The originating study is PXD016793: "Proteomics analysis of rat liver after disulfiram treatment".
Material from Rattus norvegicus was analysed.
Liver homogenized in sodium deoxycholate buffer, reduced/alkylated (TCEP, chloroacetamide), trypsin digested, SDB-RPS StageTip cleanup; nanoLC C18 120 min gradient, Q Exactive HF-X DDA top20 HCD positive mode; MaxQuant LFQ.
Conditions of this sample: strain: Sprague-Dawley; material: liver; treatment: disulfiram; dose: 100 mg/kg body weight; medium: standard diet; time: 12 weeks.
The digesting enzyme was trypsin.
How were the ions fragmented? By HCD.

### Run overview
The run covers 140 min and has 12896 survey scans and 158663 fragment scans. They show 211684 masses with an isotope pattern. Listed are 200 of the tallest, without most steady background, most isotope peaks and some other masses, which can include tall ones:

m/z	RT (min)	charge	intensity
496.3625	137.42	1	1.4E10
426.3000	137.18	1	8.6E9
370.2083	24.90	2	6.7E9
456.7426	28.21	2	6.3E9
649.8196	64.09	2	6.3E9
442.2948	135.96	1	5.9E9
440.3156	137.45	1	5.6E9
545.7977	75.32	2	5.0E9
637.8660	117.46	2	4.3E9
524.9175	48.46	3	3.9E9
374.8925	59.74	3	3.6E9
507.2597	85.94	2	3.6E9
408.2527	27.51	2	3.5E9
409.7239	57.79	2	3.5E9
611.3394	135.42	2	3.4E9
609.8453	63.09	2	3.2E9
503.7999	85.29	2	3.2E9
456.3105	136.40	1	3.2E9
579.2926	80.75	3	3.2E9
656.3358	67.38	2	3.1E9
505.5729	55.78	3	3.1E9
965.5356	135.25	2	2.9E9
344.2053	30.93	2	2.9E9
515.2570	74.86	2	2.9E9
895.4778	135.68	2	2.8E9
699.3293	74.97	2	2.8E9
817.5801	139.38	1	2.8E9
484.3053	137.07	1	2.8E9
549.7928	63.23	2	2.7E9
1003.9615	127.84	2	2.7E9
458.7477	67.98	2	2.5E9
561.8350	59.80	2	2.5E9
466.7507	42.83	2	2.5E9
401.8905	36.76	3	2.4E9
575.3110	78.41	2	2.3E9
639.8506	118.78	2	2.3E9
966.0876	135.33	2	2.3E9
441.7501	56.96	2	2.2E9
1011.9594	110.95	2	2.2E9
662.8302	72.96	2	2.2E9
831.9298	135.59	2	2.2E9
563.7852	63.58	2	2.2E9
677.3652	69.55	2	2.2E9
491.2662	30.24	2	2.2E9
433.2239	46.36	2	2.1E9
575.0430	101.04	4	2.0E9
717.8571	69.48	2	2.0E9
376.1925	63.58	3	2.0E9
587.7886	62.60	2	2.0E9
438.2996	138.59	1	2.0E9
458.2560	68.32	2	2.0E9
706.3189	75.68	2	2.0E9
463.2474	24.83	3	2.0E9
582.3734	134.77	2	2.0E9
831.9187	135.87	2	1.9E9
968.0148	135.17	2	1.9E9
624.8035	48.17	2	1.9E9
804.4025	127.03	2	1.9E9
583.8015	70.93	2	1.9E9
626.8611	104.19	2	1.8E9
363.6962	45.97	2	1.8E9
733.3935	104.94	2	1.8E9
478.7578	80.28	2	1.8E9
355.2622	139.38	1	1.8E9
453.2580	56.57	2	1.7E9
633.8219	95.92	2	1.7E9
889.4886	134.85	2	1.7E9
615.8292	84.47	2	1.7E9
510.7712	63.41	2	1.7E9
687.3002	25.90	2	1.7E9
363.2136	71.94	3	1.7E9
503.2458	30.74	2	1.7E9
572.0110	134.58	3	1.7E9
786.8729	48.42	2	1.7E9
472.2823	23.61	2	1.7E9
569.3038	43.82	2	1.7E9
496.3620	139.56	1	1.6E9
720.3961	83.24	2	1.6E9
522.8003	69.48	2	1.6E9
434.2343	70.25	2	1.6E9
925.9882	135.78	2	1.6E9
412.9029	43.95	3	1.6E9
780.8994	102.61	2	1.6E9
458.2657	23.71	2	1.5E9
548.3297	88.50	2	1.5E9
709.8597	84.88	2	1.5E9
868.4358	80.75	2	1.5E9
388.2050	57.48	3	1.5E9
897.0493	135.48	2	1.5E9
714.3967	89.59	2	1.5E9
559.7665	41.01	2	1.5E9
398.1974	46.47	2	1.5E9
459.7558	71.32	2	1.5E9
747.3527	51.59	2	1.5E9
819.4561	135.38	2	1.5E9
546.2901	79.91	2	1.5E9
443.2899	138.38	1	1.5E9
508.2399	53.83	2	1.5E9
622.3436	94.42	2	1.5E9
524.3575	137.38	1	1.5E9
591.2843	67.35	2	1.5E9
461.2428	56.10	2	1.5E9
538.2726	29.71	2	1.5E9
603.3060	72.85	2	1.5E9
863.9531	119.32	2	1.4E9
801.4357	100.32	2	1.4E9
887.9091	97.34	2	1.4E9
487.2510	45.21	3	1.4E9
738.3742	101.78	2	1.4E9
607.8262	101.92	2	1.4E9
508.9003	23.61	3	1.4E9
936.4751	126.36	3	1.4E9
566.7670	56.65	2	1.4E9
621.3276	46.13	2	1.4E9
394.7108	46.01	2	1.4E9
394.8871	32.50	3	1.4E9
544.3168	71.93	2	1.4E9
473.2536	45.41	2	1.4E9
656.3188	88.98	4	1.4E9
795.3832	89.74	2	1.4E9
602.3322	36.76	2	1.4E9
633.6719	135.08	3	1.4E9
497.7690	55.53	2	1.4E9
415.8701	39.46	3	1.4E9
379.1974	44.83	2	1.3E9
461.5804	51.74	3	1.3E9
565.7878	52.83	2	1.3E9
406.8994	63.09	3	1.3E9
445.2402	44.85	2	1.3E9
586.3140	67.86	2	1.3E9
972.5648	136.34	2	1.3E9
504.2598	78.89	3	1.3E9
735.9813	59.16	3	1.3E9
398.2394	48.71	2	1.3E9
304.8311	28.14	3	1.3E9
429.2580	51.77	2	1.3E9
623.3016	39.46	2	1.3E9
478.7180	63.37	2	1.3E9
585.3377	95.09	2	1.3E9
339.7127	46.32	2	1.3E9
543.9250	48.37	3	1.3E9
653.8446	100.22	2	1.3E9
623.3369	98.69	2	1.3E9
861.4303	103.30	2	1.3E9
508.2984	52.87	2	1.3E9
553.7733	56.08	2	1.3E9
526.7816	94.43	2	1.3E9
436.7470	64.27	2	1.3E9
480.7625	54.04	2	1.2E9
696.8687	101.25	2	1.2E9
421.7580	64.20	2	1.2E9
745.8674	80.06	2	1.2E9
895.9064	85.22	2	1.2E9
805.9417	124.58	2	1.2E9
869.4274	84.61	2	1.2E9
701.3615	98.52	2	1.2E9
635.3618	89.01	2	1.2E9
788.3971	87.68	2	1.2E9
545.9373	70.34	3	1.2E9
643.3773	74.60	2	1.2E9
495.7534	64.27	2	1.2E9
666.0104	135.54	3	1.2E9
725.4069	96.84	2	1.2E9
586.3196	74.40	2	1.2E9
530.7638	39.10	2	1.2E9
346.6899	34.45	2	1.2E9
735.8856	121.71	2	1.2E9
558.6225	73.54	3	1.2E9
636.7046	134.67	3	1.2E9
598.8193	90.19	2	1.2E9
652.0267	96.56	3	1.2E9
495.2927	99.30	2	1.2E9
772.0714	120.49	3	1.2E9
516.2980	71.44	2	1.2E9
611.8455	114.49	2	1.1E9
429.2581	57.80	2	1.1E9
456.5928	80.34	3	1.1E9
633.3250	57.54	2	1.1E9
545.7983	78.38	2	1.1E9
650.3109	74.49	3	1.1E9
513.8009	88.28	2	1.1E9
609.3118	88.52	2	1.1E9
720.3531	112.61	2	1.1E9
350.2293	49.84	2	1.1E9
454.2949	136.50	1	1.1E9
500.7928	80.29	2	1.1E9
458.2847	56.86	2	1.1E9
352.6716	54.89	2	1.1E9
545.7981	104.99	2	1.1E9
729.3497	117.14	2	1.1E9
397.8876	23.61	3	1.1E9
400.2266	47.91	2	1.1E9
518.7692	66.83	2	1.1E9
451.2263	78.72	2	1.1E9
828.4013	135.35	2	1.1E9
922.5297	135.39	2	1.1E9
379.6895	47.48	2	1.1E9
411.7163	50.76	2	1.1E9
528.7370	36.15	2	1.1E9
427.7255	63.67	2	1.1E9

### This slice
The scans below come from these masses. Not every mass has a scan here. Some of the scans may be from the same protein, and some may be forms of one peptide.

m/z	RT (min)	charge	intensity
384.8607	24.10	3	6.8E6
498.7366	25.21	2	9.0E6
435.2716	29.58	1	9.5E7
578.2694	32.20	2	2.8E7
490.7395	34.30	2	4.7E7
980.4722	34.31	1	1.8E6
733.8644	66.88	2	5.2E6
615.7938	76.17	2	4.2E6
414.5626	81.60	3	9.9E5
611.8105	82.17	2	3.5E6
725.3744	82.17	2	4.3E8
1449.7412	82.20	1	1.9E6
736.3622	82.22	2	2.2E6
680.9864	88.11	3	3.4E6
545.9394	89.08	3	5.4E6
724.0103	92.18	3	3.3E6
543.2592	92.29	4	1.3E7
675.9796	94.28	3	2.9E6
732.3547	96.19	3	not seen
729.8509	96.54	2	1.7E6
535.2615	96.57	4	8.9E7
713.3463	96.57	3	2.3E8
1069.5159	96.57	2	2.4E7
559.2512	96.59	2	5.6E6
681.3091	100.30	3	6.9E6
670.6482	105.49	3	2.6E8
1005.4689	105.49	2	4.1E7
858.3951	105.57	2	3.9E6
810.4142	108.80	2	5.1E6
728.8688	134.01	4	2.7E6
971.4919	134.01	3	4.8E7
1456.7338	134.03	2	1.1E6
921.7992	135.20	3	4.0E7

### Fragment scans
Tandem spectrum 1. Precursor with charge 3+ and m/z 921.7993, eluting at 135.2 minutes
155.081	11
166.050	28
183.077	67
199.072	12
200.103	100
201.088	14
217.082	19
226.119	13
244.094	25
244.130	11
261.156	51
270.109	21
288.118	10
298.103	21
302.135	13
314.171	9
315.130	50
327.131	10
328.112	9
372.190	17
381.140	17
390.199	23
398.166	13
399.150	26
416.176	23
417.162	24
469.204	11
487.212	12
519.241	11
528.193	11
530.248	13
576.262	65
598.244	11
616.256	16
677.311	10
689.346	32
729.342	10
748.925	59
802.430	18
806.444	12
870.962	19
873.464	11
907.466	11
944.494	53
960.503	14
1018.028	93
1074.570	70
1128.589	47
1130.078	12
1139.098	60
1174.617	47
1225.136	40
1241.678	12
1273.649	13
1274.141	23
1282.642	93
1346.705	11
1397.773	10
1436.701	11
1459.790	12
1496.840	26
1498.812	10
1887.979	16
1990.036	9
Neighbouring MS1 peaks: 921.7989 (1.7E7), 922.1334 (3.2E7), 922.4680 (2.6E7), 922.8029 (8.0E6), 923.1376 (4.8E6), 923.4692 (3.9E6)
Possible sequences:
* AQDTAELFFEDVRLPASALLGEENK: very high
Identified fragments:
* 183.077 = b2-17
* 199.072 = internal-DT-18
* 200.103 = b2
* 201.088 = internal-AE
* 217.082 = internal-DT
* 244.094 = internal-QD
* 244.130 = y2-17
* 261.156 = y2
* 270.109 = internal-DTA-18
* 288.118 = internal-DTA
* 298.103 = b3-17
* 302.135 = internal-TAE
* 314.171 = internal-AEL
* 315.130 = b3
* 372.190 = y3-18
* 390.199 = y3
* 398.166 = b4-18
* 399.150 = b4-17
* 416.176 = b4
* 417.162 = internal-DTAE
* 469.204 = b5-18
* 487.212 = b5
* 519.241 = y4
* 576.262 = y5
* 598.244 = b6-18
* 616.256 = b6
* 689.346 = y6
* 729.342 = b7
* 748.925 = y14^2+
* 802.430 = y7
* 806.444 = y15^2+
* 870.962 = y16^2+
* 873.464 = y8
* 944.494 = y17^2+
* 960.503 = y9
* 1018.028 = y18^2+
* 1074.570 = y19^2+
* 1128.589 = y11
* 1130.078 = y20-18^2+
* 1139.098 = y20^2+
* 1174.617 = y21^2+
* 1225.136 = y22^2+
* 1241.678 = y12
* 1273.649 = y23-18^2+
* 1274.141 = y23-17^2+
* 1282.642 = y23^2+
* 1397.773 = y13
* 1496.840 = y14
* 1887.979 = y17

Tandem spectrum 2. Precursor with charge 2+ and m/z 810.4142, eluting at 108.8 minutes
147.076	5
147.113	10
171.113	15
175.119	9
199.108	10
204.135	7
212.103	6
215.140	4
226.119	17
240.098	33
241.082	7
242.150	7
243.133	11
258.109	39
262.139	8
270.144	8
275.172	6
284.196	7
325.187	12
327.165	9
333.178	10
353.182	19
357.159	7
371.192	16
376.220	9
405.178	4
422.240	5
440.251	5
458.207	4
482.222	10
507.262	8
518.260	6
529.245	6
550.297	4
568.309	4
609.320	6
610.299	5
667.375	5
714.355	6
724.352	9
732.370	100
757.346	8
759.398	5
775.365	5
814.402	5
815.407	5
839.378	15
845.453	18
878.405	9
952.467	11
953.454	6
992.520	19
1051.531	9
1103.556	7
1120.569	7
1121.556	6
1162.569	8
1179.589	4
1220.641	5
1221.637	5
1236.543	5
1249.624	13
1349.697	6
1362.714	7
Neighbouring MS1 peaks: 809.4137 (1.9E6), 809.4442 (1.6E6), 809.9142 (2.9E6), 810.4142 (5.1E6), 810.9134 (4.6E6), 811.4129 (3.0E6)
Possible sequences:
* EQIEQFIPQMTAGK: high
Identified fragments:
* 147.113 = y1
* 204.135 = y2
* 215.140 = internal-IE-28
* 226.119 = internal-PQ
* 240.098 = b2-18
* 241.082 = b2-17
* 242.150 = internal-QI
* 243.133 = internal-IE
* 258.109 = b2
* 275.172 = y3
* 353.182 = b3-18
* 357.159 = internal-PQM
* 371.192 = b3
* 376.220 = y4
* 405.178 = internal-EQF
* 458.207 = internal-PQMT
* 482.222 = b4-18
* 507.262 = y5
* 518.260 = internal-IEQF
* 529.245 = internal-PQMTA
* 714.355 = y7-18
* 732.370 = y7
* 757.346 = b6-18
* 775.365 = b6
* 845.453 = y8
* 992.520 = y9
* 1103.556 = y10-17
* 1120.569 = y10
* 1249.624 = y11
* 1362.714 = y12

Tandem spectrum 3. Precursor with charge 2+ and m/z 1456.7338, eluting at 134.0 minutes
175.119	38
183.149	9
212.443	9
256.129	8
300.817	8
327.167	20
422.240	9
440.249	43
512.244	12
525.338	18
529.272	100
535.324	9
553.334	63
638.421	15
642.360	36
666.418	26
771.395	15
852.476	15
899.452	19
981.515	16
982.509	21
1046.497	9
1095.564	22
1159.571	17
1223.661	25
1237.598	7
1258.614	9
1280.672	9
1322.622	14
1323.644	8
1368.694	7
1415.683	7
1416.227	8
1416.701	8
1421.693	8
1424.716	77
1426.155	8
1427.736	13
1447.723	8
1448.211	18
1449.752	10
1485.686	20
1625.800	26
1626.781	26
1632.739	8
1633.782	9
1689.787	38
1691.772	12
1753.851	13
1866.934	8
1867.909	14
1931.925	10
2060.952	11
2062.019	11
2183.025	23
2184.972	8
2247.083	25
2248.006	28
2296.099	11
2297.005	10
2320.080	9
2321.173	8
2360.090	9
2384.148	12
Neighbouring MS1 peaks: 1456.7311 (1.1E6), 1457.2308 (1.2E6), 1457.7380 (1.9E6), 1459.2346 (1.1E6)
Possible sequences:
* LPASALLGEENKGFYYLM(ox)QELPQER: very high
Identified fragments:
* 175.119 = y1
* 183.149 = a2
* 256.129 = internal-PAS
* 327.167 = internal-PASA
* 422.240 = b5-18
* 440.249 = b5
* 512.244 = y4-17
* 525.338 = a6
* 529.272 = y4
* 535.324 = b6-18
* 553.334 = b6
* 638.421 = a7
* 642.360 = y5
* 666.418 = b7
* 771.395 = y6
* 852.476 = b9
* 899.452 = y7
* 981.515 = b10
* 1046.497 = y8
* 1095.564 = b11
* 1159.571 = y9
* 1223.661 = b12
* 1280.672 = b13
* 1322.622 = y10
* 1421.693 = y11-64
* 1424.716 = parent-64^2+
* 1427.736 = b14
* 1447.723 = parent-18^2+
* 1448.211 = parent-17^2+
* 1485.686 = y11
* 1632.739 = y12
* 1689.787 = y13
* 1753.851 = b16
* 1866.934 = b17
* 1931.925 = y15
* 2060.952 = y16
* 2183.025 = y18-64
* 2247.083 = y18
* 2296.099 = y19-64
* 2360.090 = y19
* 2384.148 = b21

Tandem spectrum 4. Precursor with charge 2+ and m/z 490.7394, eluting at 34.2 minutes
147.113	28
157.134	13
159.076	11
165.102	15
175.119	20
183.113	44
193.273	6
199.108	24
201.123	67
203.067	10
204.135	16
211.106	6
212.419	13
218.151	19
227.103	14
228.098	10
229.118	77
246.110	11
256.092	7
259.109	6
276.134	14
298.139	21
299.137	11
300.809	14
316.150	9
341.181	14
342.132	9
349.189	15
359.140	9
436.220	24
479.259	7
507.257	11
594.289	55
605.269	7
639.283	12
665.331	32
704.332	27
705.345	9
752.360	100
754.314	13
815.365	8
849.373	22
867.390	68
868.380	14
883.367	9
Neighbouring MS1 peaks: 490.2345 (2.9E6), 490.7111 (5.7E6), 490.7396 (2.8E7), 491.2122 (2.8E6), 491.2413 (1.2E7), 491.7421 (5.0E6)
Possible sequences:
* LDSASASMAK: very high
Identified fragments:
* 147.113 = y1
* 159.076 = internal-SA
* 201.123 = a2
* 203.067 = internal-DS
* 211.106 = b2-18
* 218.151 = y2
* 228.098 = internal-SAS-18
* 229.118 = b2
* 246.110 = internal-SAS
* 298.139 = b3-18
* 316.150 = b3
* 349.189 = y3
* 436.220 = y4
* 507.257 = y5
* 594.289 = y6
* 665.331 = y7
* 752.360 = y8
* 849.373 = y9-18
* 867.390 = y9

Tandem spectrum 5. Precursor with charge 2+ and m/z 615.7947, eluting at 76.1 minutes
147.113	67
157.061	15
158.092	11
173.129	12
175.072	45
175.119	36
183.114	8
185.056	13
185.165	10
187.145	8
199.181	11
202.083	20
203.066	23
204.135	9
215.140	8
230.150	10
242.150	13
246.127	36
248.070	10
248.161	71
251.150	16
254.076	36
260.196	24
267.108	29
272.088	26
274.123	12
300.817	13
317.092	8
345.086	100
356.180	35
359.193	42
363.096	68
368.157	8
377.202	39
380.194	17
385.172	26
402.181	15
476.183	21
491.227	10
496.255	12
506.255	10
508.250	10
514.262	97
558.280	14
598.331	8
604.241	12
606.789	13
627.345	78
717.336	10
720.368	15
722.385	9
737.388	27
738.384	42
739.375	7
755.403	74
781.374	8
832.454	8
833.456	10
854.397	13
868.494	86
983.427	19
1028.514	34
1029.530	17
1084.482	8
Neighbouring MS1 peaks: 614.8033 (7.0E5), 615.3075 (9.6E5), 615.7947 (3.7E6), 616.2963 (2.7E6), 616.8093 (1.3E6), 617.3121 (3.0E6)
Possible sequences:
* DSC(cam)LQLHETK: very high
Identified fragments:
* 147.113 = y1
* 175.072 = a2
* 185.056 = b2-18
* 203.066 = b2
* 230.150 = y2-18
* 242.150 = internal-LQ
* 246.127 = internal-C(cam)L-28
* 248.070 = internal-SC(cam)
* 248.161 = y2
* 251.150 = internal-LH
* 267.108 = internal-HE
* 274.123 = internal-C(cam)L
* 345.086 = b3-18
* 359.193 = y3-18
* 363.096 = b3
* 368.157 = internal-HET
* 377.202 = y3
* 380.194 = internal-LHE
* 402.181 = internal-C(cam)LQ
* 476.183 = b4
* 496.255 = y4-18
* 506.255 = y8-17^2+
* 508.250 = internal-QLHE
* 514.262 = y4
* 558.280 = y9^2+
* 604.241 = b5
* 606.789 = parent-18^2+
* 627.345 = y5
* 717.336 = b6
* 737.388 = y6-18
* 738.384 = y6-17
* 755.403 = y6
* 854.397 = b7
* 868.494 = y7
* 983.427 = b8
* 1028.514 = y8
* 1084.482 = b9

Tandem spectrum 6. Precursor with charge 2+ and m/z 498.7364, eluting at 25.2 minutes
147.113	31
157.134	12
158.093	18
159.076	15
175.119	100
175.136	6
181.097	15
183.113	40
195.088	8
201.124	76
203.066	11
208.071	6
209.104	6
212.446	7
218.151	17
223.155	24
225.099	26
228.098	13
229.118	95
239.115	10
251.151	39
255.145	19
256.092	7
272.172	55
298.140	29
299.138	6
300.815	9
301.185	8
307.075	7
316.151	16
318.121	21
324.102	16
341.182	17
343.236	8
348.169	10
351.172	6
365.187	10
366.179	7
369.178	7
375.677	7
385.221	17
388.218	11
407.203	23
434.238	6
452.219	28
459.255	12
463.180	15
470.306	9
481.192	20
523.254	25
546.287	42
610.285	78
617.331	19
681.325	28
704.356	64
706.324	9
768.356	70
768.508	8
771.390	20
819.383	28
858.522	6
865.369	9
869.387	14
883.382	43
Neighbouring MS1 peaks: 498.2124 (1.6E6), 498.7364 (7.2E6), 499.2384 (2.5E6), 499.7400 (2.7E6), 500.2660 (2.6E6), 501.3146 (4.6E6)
Compared with scan 4, the neutral mass is about 15.99 Da heavier. The peaks in common include that scan's b2, b3, y1 and y2. Moved by the same mass: that scan's y3 to 365.187, y4 to 452.219, y5 to 523.254, y6 to 610.285, y7 to 681.325.
Possible sequences:
* LDSASASM(ox)AK: very high
Identified fragments:
* 147.113 = y1
* 201.124 = a2
* 218.151 = y2
* 229.118 = b2
* 298.140 = b3-18
* 301.185 = y3-64
* 316.151 = b3
* 365.187 = y3
* 369.178 = b4-18
* 375.677 = y8-18^2+
* 388.218 = y4-64
* 452.219 = y4
* 459.255 = y5-64
* 523.254 = y5
* 546.287 = y6-64
* 610.285 = y6
* 681.325 = y7
* 704.356 = y8-64
* 768.356 = y8
* 819.383 = y9-64
* 865.369 = y9-18
* 883.382 = y9

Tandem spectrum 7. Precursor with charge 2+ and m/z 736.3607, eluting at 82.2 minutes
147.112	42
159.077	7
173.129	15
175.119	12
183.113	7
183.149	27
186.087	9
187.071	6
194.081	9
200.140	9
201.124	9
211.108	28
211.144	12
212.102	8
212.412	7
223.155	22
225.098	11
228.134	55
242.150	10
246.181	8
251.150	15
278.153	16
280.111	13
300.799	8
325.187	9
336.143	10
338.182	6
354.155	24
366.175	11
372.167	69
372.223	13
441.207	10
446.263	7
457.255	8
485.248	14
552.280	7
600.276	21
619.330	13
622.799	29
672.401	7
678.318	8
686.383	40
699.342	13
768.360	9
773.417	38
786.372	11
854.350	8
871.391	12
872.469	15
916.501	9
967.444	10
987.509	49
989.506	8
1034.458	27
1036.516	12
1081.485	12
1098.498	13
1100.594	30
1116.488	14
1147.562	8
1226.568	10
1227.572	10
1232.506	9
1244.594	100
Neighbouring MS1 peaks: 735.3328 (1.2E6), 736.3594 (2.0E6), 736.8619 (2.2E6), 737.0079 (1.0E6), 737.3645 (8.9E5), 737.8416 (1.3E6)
Possible sequences:
* VQPIYGGTNEIMK with a sodium ion in place of a proton (+21.982 Da) (unlocalised): high
Identified fragments:
* 147.112 = y1
* 200.140 = a2
* 211.108 = b2-17
* 228.134 = b2
* 278.153 = y2
* 325.187 = b3
* 622.799 = y11^2+
* 678.318 = y12-17^2+
* 871.391 = y8
* 1034.458 = y9
* 1081.485 = b10
* 1226.568 = y11-18
* 1227.572 = y11-17
* 1244.594 = y11

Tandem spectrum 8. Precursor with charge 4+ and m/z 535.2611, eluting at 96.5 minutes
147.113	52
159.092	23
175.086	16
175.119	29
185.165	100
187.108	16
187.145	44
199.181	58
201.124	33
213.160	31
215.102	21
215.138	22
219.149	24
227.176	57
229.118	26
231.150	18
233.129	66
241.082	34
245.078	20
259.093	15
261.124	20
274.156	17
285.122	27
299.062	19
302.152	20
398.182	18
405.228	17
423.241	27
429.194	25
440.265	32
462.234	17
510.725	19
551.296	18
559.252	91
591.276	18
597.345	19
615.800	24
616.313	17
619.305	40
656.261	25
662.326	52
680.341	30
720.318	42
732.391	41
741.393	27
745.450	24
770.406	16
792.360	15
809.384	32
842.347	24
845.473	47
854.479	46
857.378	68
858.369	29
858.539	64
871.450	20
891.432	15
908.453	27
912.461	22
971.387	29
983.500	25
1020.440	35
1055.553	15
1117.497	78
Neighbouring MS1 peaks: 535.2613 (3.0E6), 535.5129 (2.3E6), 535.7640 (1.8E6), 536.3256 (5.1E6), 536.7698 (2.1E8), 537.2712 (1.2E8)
Possible sequences:
* KFFQEEVIPYHEEWEK: very high
Identified fragments:
* 147.113 = y1
* 159.092 = imm(W)
* 398.182 = internal-PYH
* 405.228 = b3-18
* 423.241 = b3
* 429.194 = y6^2+
* 462.234 = y3
* 510.725 = y7^2+
* 551.296 = b4
* 559.252 = y8^2+
* 591.276 = y4
* 615.800 = y9^2+
* 662.326 = b5-18
* 680.341 = b5
* 720.318 = y5
* 792.360 = b6-17
* 809.384 = b6
* 842.347 = internal-PYHEEW
* 857.378 = y6
* 891.432 = b7-17
* 908.453 = b7
* 1020.440 = y7
* 1117.497 = y8

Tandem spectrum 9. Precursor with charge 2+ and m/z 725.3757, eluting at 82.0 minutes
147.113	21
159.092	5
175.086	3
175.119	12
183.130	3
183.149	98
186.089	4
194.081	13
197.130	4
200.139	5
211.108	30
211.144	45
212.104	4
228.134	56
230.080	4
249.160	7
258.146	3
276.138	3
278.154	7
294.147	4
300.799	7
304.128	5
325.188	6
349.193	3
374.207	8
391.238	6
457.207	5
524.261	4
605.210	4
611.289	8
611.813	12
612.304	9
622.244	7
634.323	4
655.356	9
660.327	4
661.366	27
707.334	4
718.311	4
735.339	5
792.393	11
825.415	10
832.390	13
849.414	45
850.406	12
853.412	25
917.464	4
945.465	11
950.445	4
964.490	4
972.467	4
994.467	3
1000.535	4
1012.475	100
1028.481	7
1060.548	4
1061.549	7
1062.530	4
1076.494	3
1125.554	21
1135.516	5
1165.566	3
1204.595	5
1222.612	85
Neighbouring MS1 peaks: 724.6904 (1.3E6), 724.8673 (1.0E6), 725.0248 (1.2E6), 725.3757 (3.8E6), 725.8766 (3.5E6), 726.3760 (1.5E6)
Against scan 7, this peptide measures about 21.97 Da lighter. Shared peaks include scan 7's b2, b3, y1 and y2. Shifted by that mass, divided by the ion's charge: that scan's y8 to 849.414, y9 to 1012.475, y11 to 1222.612, y11^2+ to 611.813.
Possible sequences:
* VQPIYGGTNEIMK: very high
Identified fragments:
* 147.113 = y1
* 183.149 = internal-PI-28
* 200.139 = a2
* 211.108 = b2-17
* 211.144 = internal-PI
* 228.134 = b2
* 278.154 = y2
* 325.188 = b3
* 374.207 = y3-17
* 391.238 = y3
* 611.813 = y11^2+
* 634.323 = y5
* 792.393 = y7
* 832.390 = y8-17
* 849.414 = y8
* 994.467 = y9-18
* 1012.475 = y9
* 1125.554 = y10
* 1204.595 = y11-18
* 1222.612 = y11

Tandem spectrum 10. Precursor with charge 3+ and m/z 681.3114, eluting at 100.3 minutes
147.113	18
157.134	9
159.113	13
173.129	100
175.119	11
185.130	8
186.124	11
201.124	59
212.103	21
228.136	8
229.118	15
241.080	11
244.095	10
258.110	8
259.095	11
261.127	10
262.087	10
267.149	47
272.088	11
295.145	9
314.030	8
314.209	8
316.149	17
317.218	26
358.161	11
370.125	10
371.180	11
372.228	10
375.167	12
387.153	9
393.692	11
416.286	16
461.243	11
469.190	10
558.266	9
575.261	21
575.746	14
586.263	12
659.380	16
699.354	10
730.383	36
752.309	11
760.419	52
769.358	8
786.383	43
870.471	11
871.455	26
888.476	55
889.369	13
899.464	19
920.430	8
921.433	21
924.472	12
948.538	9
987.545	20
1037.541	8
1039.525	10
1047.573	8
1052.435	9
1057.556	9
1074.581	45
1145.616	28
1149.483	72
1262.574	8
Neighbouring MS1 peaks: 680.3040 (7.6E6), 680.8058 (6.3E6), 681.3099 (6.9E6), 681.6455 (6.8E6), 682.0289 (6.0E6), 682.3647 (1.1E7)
Possible sequences:
* FFQEEVIPYHEEW(diox)EK: moderate
Identified fragments:
* 147.113 = y1
* 267.149 = a2
* 295.145 = b2
* 752.309 = y5
* 889.369 = y6
* 1052.435 = y7
* 1149.483 = y8
* 1262.574 = y9

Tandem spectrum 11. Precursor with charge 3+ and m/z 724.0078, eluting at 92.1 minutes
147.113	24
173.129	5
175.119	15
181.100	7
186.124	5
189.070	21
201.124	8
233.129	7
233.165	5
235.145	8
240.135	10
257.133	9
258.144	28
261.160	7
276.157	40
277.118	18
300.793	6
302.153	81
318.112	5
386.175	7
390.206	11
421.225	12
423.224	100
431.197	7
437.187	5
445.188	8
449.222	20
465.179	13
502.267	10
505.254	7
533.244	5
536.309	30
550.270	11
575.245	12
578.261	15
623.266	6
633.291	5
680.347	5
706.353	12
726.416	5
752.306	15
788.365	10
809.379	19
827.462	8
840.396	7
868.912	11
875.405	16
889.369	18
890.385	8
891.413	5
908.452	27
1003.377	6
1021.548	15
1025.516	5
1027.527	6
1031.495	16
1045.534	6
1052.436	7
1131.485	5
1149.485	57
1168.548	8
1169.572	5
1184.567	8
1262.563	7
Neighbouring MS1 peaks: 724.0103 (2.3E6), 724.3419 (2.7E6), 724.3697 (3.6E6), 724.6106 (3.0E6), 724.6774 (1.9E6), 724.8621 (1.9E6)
Compared with scan 8, this peptide measures about 31.99 Da heavier. Shared peaks include scan 8's b5, b6, b7 and y1. Shifted by that mass, divided by the ion's charge: scan 8's y4 to 623.266, y5 to 752.306, y6 to 889.369, y6^2+ to 445.188, y7 to 1052.436.
Possible sequences:
* KFFQEEVIPYHEEW(diox)EK: high
Identified fragments:
* 147.113 = y1
* 258.144 = y2-18
* 276.157 = y2
* 445.188 = y6^2+
* 502.267 = b8-18^2+
* 575.245 = y8^2+
* 623.266 = y4
* 680.347 = b5
* 752.306 = y5
* 809.379 = b6
* 889.369 = y6
* 891.413 = b7-17
* 908.452 = b7
* 1021.548 = b8
* 1052.436 = y7
* 1131.485 = y8-18
* 1149.485 = y8
* 1262.563 = y9

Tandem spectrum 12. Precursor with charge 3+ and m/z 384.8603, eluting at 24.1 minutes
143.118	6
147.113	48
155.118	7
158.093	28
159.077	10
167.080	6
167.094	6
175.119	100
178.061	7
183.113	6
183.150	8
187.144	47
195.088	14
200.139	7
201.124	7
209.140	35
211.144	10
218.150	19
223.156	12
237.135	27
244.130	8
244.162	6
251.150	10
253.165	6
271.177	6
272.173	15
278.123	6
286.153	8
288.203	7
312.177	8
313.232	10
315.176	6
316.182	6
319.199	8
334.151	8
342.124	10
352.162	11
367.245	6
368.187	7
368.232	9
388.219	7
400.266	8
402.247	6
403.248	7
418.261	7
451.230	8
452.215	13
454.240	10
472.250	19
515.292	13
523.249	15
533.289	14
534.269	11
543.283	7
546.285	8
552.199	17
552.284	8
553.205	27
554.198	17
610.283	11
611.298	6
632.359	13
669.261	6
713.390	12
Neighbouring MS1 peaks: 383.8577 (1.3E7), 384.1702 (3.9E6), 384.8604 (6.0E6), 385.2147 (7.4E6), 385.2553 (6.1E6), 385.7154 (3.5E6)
Compared with scan 6, this peptide measures about 156.10 Da heavier. Shared peaks include scan 6's y1, y2, y4, y5 and y6. Moved by the same mass: that scan's b3 to 472.250 (b4 here).
Possible sequences:
* RLDSASASM(ox)AK: very high
Identified fragments:
* 147.113 = y1
* 200.139 = y2-18
* 201.124 = y2-17
* 218.150 = y2
* 253.165 = b2-17
* 368.187 = b3-17
* 388.219 = y4-64
* 452.215 = y4
* 454.240 = b4-18
* 472.250 = b4
* 515.292 = a5
* 523.249 = y5
* 543.283 = b5
* 546.285 = y6-64
* 610.283 = y6
Likely interfering peptide: HVDVTAK, charge 2, m/z 385.21; its peaks: b2 237.135, y3 319.199, b3 352.162, y4 418.261, b4 451.230, y5 533.289, y6 632.359

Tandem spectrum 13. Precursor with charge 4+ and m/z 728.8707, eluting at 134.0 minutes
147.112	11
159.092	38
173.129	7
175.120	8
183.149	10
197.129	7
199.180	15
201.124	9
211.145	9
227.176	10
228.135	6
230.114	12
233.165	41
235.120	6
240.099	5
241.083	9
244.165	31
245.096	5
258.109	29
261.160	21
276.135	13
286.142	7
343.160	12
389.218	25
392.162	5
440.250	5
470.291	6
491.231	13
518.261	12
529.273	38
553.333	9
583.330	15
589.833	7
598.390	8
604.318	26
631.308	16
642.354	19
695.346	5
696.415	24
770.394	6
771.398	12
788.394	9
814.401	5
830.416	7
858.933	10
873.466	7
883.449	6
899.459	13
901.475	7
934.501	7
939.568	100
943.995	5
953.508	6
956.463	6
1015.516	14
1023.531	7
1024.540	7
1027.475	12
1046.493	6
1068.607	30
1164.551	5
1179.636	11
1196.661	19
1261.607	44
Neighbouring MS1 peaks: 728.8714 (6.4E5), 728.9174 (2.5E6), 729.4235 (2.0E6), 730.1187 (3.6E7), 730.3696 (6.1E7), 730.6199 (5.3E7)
The same neutral mass as scan 3, in a different charge state and at about the same time. Shared peaks include scan 3's b5, b6, y1, y4, y5, y6, y7 and y8.
Possible sequences:
* LPASALLGEENKGFYYLM(ox)QELPQER: high
Identified fragments:
* 175.120 = y1
* 183.149 = a2
* 211.145 = b2
* 440.250 = b5
* 529.273 = y4
* 553.333 = b6
* 642.354 = y5
* 771.398 = y6
* 899.459 = y7
* 1046.493 = y8
Likely interfering peptide: LFQEPLMLQIPK, charge 2, m/z 728.92; its peaks: y1 147.112, y2 244.165, b2 261.160, b3 389.218, b4 518.261, y5 598.390, y8 939.568, y9 1068.607

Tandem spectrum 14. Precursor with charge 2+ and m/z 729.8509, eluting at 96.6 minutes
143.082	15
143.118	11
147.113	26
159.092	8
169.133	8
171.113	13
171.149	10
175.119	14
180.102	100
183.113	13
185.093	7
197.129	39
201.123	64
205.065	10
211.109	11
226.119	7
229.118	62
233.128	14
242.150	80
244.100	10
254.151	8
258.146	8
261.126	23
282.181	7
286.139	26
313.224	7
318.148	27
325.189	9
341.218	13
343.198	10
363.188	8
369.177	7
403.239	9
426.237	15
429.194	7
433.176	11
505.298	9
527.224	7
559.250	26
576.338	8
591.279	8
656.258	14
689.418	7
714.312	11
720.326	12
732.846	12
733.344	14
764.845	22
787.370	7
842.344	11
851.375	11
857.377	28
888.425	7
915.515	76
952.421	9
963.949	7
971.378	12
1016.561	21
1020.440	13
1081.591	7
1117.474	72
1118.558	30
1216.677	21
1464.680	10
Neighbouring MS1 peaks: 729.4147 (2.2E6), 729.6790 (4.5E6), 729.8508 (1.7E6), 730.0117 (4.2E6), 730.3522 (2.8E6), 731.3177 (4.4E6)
Relative to scan 8, the neutral mass is about 679.33 Da lighter. The two peak together, so the shorter may have broken off the longer in the ion source. Shared peaks include scan 8's y1, y4, y5, y6, y6^2+, y7 and y8^2+. Moved by the same mass: scan 8's b7 to 229.118 (b2 here).
Possible sequences:
* EVIPYHEEWEK: very high
Identified fragments:
* 147.113 = y1
* 159.092 = imm(W)
* 201.123 = a2
* 211.109 = b2-18
* 229.118 = b2
* 258.146 = y2-18
* 429.194 = y6^2+
* 527.224 = internal-PYHE
* 559.250 = y8^2+
* 591.279 = y4
* 720.326 = y5
* 842.344 = internal-PYHEEW
* 857.377 = y6
* 1020.440 = y7

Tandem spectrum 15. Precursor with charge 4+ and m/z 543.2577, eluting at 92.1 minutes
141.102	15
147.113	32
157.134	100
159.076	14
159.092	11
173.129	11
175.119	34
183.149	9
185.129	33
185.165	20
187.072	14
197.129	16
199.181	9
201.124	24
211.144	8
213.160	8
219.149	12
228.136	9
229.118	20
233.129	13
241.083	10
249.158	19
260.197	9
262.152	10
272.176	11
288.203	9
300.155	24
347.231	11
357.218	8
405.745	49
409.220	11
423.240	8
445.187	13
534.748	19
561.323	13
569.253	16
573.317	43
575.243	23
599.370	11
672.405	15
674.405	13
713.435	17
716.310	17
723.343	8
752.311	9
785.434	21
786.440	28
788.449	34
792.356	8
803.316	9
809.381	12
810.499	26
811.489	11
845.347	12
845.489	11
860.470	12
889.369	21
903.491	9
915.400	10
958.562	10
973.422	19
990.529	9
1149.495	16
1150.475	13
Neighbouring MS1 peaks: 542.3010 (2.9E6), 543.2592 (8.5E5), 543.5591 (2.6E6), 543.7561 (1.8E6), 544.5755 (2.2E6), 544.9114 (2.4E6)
Possible sequences:
* KFFQEEVIPYHEEW(diox)EK: very low
Identified fragments:
* 147.113 = y1
* 159.092 = imm(W)
* 423.240 = b3
* 445.187 = y6^2+
* 575.243 = y8^2+
* 752.311 = y5
* 792.356 = b6-17
* 809.381 = b6
* 889.369 = y6
* 1149.495 = y8

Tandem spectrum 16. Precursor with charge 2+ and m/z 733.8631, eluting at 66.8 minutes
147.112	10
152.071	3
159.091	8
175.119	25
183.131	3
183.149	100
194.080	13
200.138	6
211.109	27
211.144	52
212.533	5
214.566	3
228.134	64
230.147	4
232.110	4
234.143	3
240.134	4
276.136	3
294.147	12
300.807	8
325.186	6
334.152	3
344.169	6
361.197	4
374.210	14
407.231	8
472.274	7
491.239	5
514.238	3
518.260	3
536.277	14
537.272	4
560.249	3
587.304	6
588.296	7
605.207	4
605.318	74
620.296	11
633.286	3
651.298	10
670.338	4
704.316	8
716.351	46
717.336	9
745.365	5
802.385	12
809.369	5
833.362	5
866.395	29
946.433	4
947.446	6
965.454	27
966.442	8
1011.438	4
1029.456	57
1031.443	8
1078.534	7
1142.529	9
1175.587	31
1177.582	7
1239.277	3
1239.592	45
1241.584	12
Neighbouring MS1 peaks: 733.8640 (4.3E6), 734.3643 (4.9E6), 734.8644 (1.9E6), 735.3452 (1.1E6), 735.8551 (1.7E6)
Compared with scan 9, this peptide measures about 16.97 Da heavier. The peaks in common include scan 9's b2, b3 and y1. Moved by the same mass: scan 9's y5 to 651.298, y7 to 809.369, y8 to 866.395, y9 to 1029.456, y10 to 1142.529.
Possible sequences:
* VQPIYGGTN(deam)EIM(ox)K: very high
Identified fragments:
* 147.112 = y1
* 200.138 = a2
* 211.109 = b2-17
* 228.134 = b2
* 276.136 = y2-18
* 294.147 = y2
* 325.186 = b3
* 374.210 = internal-PIY
* 407.231 = y3
* 472.274 = y4-64
* 518.260 = y4-18
* 536.277 = y4
* 587.304 = y5-64
* 588.296 = y11-64^2+
* 620.296 = y11^2+
* 633.286 = y5-18
* 651.298 = y5
* 809.369 = y7
* 866.395 = y8
* 965.454 = y9-64
* 1011.438 = y9-18
* 1029.456 = y9
* 1078.534 = y10-64
* 1142.529 = y10
* 1175.587 = y11-64
* 1239.592 = y11

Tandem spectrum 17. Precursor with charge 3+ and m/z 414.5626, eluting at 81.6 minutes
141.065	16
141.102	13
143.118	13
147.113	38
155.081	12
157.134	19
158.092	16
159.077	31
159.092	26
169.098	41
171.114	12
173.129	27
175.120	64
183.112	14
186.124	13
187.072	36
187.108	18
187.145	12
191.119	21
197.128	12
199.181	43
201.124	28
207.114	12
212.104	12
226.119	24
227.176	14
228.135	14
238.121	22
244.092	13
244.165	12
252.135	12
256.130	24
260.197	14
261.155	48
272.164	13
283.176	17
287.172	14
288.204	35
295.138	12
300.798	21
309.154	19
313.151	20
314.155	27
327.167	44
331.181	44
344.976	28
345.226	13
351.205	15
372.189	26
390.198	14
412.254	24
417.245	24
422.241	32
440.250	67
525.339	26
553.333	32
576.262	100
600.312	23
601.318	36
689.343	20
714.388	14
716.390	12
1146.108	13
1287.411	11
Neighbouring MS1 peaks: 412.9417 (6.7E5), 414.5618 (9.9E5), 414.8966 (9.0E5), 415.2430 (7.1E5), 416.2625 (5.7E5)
Compared with scan 1, this peptide measures about 1521.71 Da lighter. Shared peaks include that scan's y2, y3, y5 and y6.
Possible sequences:
* LPASALLGEENK: very high
Identified fragments:
* 147.113 = y1
* 256.130 = internal-PAS
* 261.155 = y2
* 327.167 = internal-PASA
* 351.205 = b4-18
* 372.189 = y3-18
* 390.198 = y3
* 412.254 = a5
* 422.241 = b5-18
* 440.250 = b5
* 525.339 = a6
* 553.333 = b6
* 576.262 = y5
* 689.343 = y6

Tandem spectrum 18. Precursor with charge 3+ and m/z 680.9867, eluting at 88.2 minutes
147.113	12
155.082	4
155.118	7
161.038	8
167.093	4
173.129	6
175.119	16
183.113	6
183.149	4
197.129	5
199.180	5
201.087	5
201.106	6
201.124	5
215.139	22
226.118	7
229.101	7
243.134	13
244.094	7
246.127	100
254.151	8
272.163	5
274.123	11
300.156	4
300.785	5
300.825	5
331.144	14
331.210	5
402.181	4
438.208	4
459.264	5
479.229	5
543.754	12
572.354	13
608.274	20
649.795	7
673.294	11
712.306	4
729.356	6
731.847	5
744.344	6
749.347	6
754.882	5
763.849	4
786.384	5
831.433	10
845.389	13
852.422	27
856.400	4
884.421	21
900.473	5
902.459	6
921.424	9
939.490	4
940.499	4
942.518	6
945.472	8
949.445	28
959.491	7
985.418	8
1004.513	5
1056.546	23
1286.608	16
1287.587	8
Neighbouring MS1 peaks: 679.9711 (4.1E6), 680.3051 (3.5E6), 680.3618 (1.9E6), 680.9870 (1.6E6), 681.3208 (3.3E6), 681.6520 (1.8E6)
Possible sequences: not identified

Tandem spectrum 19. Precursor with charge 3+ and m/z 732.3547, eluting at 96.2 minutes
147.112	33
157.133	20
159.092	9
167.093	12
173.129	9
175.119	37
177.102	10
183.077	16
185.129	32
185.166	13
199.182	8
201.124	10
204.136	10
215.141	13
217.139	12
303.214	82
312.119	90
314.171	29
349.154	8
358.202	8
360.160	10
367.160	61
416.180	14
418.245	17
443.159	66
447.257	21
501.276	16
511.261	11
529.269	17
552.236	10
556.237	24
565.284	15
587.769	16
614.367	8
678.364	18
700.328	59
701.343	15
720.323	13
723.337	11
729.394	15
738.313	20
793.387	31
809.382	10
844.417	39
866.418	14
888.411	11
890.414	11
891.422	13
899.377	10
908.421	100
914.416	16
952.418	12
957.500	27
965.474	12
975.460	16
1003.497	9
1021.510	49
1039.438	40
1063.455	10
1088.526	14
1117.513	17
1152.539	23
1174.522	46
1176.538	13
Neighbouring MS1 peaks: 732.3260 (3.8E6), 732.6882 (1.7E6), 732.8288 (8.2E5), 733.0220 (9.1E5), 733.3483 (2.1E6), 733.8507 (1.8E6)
Possible sequences:
* KFFQEEVIPYH(cam)EEWEK: low
Identified fragments:
* 147.112 = y1
* 159.092 = imm(W)
* 511.261 = b8^2+
* 587.769 = y8^2+
* 720.323 = y5
* 809.382 = b6
* 891.422 = b7-17
* 914.416 = y6
* 1174.522 = y8

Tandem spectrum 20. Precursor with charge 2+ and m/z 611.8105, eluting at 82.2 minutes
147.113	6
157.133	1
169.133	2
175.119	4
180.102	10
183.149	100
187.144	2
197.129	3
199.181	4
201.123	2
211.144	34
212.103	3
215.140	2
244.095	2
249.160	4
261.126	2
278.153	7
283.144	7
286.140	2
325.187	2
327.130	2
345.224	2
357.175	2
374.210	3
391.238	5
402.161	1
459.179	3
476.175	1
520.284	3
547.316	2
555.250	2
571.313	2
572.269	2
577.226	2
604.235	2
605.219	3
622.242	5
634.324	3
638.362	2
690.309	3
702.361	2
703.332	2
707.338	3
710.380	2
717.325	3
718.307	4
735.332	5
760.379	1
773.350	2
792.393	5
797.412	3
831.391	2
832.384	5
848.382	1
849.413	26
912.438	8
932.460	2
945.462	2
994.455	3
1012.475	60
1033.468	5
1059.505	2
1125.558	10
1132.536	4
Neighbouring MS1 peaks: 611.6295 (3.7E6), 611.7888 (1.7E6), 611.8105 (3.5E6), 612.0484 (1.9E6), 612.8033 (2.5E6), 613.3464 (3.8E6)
Relative to scan 9, the neutral mass is about 227.13 Da lighter. The peaks in common include scan 9's y1, y2, y3, y5, y7, y8, y9 and y10.
Possible sequences:
* PIYGGTNEIMK: very high
Identified fragments:
* 147.113 = y1
* 183.149 = a2
* 211.144 = b2
* 244.095 = internal-NE
* 261.126 = y2-17
* 278.153 = y2
* 357.175 = internal-NEI
* 374.210 = b3
* 391.238 = y3
* 402.161 = internal-GTNE
* 520.284 = y4
* 634.324 = y5
* 703.332 = b7
* 792.393 = y7
* 832.384 = b8
* 849.413 = y8
* 945.462 = b9
* 994.455 = y9-18
* 1012.475 = y9
* 1125.558 = y10

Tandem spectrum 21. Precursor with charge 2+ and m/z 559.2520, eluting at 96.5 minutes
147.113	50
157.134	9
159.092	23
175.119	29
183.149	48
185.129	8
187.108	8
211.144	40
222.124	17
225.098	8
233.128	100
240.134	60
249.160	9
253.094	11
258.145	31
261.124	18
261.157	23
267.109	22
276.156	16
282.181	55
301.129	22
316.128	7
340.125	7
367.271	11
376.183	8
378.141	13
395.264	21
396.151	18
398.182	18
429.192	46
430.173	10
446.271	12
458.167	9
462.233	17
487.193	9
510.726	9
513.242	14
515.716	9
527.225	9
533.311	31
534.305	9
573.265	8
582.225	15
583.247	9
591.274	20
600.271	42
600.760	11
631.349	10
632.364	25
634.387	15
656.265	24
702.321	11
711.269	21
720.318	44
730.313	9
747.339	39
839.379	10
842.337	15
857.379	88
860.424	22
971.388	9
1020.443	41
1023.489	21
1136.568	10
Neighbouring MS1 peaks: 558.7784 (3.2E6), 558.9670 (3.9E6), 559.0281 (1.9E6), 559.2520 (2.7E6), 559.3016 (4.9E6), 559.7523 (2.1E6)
Against scan 14, this peptide measures about 341.20 Da lighter. Recurring here: scan 14's y1, y4, y5, y6, y6^2+ and y7.
Possible sequences:
* PYHEEWEK: very high
Identified fragments:
* 147.113 = y1
* 159.092 = imm(W)
* 233.128 = a2
* 258.145 = y2-18
* 261.124 = b2
* 267.109 = internal-HE
* 276.156 = y2
* 301.129 = internal-YH
* 316.128 = internal-EW
* 378.141 = internal-HEE-18
* 396.151 = internal-HEE
* 398.182 = b3
* 429.192 = y6^2+
* 430.173 = internal-YHE
* 462.233 = y3
* 510.726 = y7^2+
* 527.225 = b4
* 573.265 = y4-18
* 591.274 = y4
* 656.265 = b5
* 720.318 = y5
* 839.379 = y6-18
* 842.337 = b6
* 857.379 = y6
* 971.388 = b7
* 1020.443 = y7

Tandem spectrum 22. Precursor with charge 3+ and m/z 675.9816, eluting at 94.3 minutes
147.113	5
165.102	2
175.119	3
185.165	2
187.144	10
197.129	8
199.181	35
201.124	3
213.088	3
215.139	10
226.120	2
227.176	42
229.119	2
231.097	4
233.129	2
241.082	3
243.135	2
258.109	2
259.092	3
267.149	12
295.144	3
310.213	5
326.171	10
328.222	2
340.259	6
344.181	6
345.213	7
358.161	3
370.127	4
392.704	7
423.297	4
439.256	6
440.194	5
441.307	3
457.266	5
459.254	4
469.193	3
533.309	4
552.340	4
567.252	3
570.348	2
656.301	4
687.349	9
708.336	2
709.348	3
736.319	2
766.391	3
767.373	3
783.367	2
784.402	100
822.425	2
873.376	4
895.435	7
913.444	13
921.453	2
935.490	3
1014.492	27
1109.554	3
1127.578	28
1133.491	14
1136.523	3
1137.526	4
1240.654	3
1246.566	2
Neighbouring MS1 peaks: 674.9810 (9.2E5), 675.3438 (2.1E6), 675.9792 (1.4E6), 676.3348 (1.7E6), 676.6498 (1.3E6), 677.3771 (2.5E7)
Possible sequences:
* FFQEEVIPYHEEW(ox)EK: very low
Identified fragments:
* 147.113 = y1
* 267.149 = a2
* 295.144 = b2
* 567.252 = y8^2+
* 736.319 = y5
* 873.376 = y6
* 1133.491 = y8
* 1136.523 = b9-17
* 1137.526 = b9-17 M+1
* 1246.566 = y9

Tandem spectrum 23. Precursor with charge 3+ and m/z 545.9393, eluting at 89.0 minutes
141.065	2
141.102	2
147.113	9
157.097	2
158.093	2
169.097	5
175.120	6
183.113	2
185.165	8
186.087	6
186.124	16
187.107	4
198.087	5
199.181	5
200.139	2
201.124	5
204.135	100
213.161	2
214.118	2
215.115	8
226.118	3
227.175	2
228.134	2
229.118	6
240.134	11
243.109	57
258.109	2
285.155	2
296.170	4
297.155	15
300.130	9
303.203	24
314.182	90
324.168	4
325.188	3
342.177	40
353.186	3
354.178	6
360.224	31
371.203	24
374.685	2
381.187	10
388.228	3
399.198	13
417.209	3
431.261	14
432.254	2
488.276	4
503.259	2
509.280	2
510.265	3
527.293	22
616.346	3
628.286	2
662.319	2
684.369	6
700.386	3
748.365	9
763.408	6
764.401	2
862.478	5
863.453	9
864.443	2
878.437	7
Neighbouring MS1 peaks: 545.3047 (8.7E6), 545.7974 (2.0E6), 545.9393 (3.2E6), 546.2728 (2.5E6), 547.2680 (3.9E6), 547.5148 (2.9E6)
Relative to scan 2, the neutral mass is about 15.98 Da heavier. Recurring here: scan 2's b2, y1 and y2. Moved by the same mass: scan 2's y7 to 748.365.
Possible sequences:
* EQIEQFIPQM(ox)TAGK: high
Identified fragments:
* 147.113 = y1
* 186.124 = y2-18
* 187.107 = y2-17
* 204.135 = y2
* 258.109 = b2
* 353.186 = b3-18
* 374.685 = y7^2+
* 684.369 = y7-64
* 748.365 = y7
Likely interfering peptide: VEVFLDGGVR, charge 2, m/z 545.80; its peaks: y1 175.120, b2 229.118, y4 388.228, y5 503.259, y7 763.408, y8 862.478

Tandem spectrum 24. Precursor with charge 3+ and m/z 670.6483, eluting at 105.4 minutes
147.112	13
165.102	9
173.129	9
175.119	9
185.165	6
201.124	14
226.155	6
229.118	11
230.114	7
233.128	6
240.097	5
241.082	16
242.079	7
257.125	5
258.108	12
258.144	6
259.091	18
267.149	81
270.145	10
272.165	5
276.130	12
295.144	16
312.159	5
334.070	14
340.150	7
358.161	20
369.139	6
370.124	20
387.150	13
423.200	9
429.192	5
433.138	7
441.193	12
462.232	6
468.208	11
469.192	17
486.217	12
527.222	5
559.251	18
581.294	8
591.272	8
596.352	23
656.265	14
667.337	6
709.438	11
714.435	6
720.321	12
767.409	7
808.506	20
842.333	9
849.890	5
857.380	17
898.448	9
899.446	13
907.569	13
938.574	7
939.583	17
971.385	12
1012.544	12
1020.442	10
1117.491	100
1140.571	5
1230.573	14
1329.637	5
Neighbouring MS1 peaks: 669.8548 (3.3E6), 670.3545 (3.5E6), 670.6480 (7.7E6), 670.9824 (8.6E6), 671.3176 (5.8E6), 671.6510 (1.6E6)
Against scan 8, the neutral mass is about 128.09 Da lighter. The peaks in common include scan 8's y3, y4, y5, y6, y6^2+, y7, y8 and y8^2+. Moved by the same mass: that scan's b3 to 295.144 (b2 here), b4 to 423.200 (b3 here).
Possible sequences:
* FFQEEVIPYHEEWEK: very high
Identified fragments:
* 147.112 = y1
* 258.144 = y2-18
* 267.149 = a2
* 295.144 = b2
* 340.150 = internal-EEV-18
* 358.161 = internal-EEV
* 369.139 = internal-QEE-18
* 387.150 = internal-QEE
* 423.200 = b3
* 429.192 = y6^2+
* 462.232 = y3
* 486.217 = internal-QEEV
* 527.222 = internal-PYHE
* 559.251 = y8^2+
* 591.272 = y4
* 656.265 = internal-PYHEE
* 720.321 = y5
* 849.890 = y13-17^2+
* 857.380 = y6
* 1020.442 = y7
* 1117.491 = y8
* 1230.573 = y9
* 1329.637 = y10

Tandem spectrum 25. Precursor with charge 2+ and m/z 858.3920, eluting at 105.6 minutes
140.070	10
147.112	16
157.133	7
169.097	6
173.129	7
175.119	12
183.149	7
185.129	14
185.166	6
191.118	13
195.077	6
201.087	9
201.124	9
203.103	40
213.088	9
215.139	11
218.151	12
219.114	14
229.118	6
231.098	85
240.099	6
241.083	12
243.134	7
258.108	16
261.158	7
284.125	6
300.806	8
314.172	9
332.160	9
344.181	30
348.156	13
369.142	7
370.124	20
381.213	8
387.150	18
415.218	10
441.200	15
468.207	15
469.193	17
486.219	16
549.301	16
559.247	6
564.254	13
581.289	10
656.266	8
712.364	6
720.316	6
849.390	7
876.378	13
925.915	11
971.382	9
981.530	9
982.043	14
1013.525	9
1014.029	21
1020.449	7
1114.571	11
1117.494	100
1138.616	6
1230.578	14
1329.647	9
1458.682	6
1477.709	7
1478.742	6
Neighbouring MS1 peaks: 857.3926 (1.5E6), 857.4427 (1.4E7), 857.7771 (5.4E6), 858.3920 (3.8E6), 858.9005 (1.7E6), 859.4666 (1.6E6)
Relative to scan 14, this peptide measures about 257.08 Da heavier. The peaks in common include scan 14's y1, y5, y7 and y8^2+.
Possible sequences:
* QEEVIPYHEEWEK: high
Identified fragments:
* 147.112 = y1
* 240.099 = b2-18
* 241.083 = b2-17
* 258.108 = b2
* 369.142 = b3-18
* 370.124 = b3-17
* 387.150 = b3
* 468.207 = b4-18
* 469.193 = b4-17
* 486.219 = b4
* 559.247 = y8^2+
* 581.289 = b5-18
* 656.266 = internal-PYHEE
* 720.316 = y5
* 849.390 = parent-18^2+
* 1020.449 = y7
* 1117.494 = y8
* 1230.578 = y9
* 1329.647 = y10
* 1458.682 = y11

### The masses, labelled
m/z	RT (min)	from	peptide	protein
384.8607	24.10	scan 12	RLDSASASM(ox)AK	Acadl
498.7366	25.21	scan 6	LDSASASM(ox)AK	Acadl
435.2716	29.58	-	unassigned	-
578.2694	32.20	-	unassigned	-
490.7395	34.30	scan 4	LDSASASMAK	Acadl
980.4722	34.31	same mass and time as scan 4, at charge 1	LDSASASMAK	Acadl
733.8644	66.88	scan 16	VQPIYGGTN(deam)EIM(ox)K	Acadl
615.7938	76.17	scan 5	DSC(cam)LQLHETK	Acadl
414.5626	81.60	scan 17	LPASALLGEENK	Acadl
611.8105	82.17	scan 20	PIYGGTNEIMK	Acadl
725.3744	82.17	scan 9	VQPIYGGTNEIMK	Acadl
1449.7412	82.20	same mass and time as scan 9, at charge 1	VQPIYGGTNEIMK	Acadl
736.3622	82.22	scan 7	VQPIYGGTNEIMK and a sodium ion in place of a proton (+21.982 Da), position not fixed by the fragments	Acadl
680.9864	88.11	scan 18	unassigned	-
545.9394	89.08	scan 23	EQIEQFIPQM(ox)TAGK	Acadl
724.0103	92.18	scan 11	KFFQEEVIPYHEEW(diox)EK	Acadl
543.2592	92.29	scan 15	KFFQEEVIPYHEEW(diox)EK (only a guess)	Acadl, if the peptide is right
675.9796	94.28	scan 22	FFQEEVIPYHEEW(ox)EK (only a guess)	Acadl, if the peptide is right
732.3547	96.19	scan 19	KFFQEEVIPYH(cam)EEWEK (only a guess)	Acadl, if the peptide is right
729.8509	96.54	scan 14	EVIPYHEEWEK	Acadl
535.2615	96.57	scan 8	KFFQEEVIPYHEEWEK	Acadl
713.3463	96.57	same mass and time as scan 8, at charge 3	KFFQEEVIPYHEEWEK	Acadl
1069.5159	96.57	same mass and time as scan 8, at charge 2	KFFQEEVIPYHEEWEK	Acadl
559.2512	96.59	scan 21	PYHEEWEK	Acadl
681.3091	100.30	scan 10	FFQEEVIPYHEEW(diox)EK (uncertain)	Acadl, if the peptide is right
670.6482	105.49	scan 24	FFQEEVIPYHEEWEK	Acadl
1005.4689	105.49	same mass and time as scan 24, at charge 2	FFQEEVIPYHEEWEK	Acadl
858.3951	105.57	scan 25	QEEVIPYHEEWEK	Acadl
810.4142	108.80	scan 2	EQIEQFIPQMTAGK	Acadl
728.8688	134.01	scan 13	LPASALLGEENKGFYYLM(ox)QELPQER	Acadl
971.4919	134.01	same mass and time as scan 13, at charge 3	LPASALLGEENKGFYYLM(ox)QELPQER	Acadl
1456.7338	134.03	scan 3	LPASALLGEENKGFYYLM(ox)QELPQER	Acadl
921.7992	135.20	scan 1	AQDTAELFFEDVRLPASALLGEENK	Acadl

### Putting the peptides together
- Scans 1, 2, 3, 4, 5, 6, 7, 8, 9, 11, 12, 13, 14, 16, 17, 20, 21, 23, 24 and 25: 14 peptides of Long-chain specific acyl-CoA dehydrogenase, mitochondrial (Acadl, P15650). These scans cover residues 66-81, 152-165, 255-292, 349-369 and 407-419 of its 430 residues. Scans 10, 15, 19 and 22 may belong here too.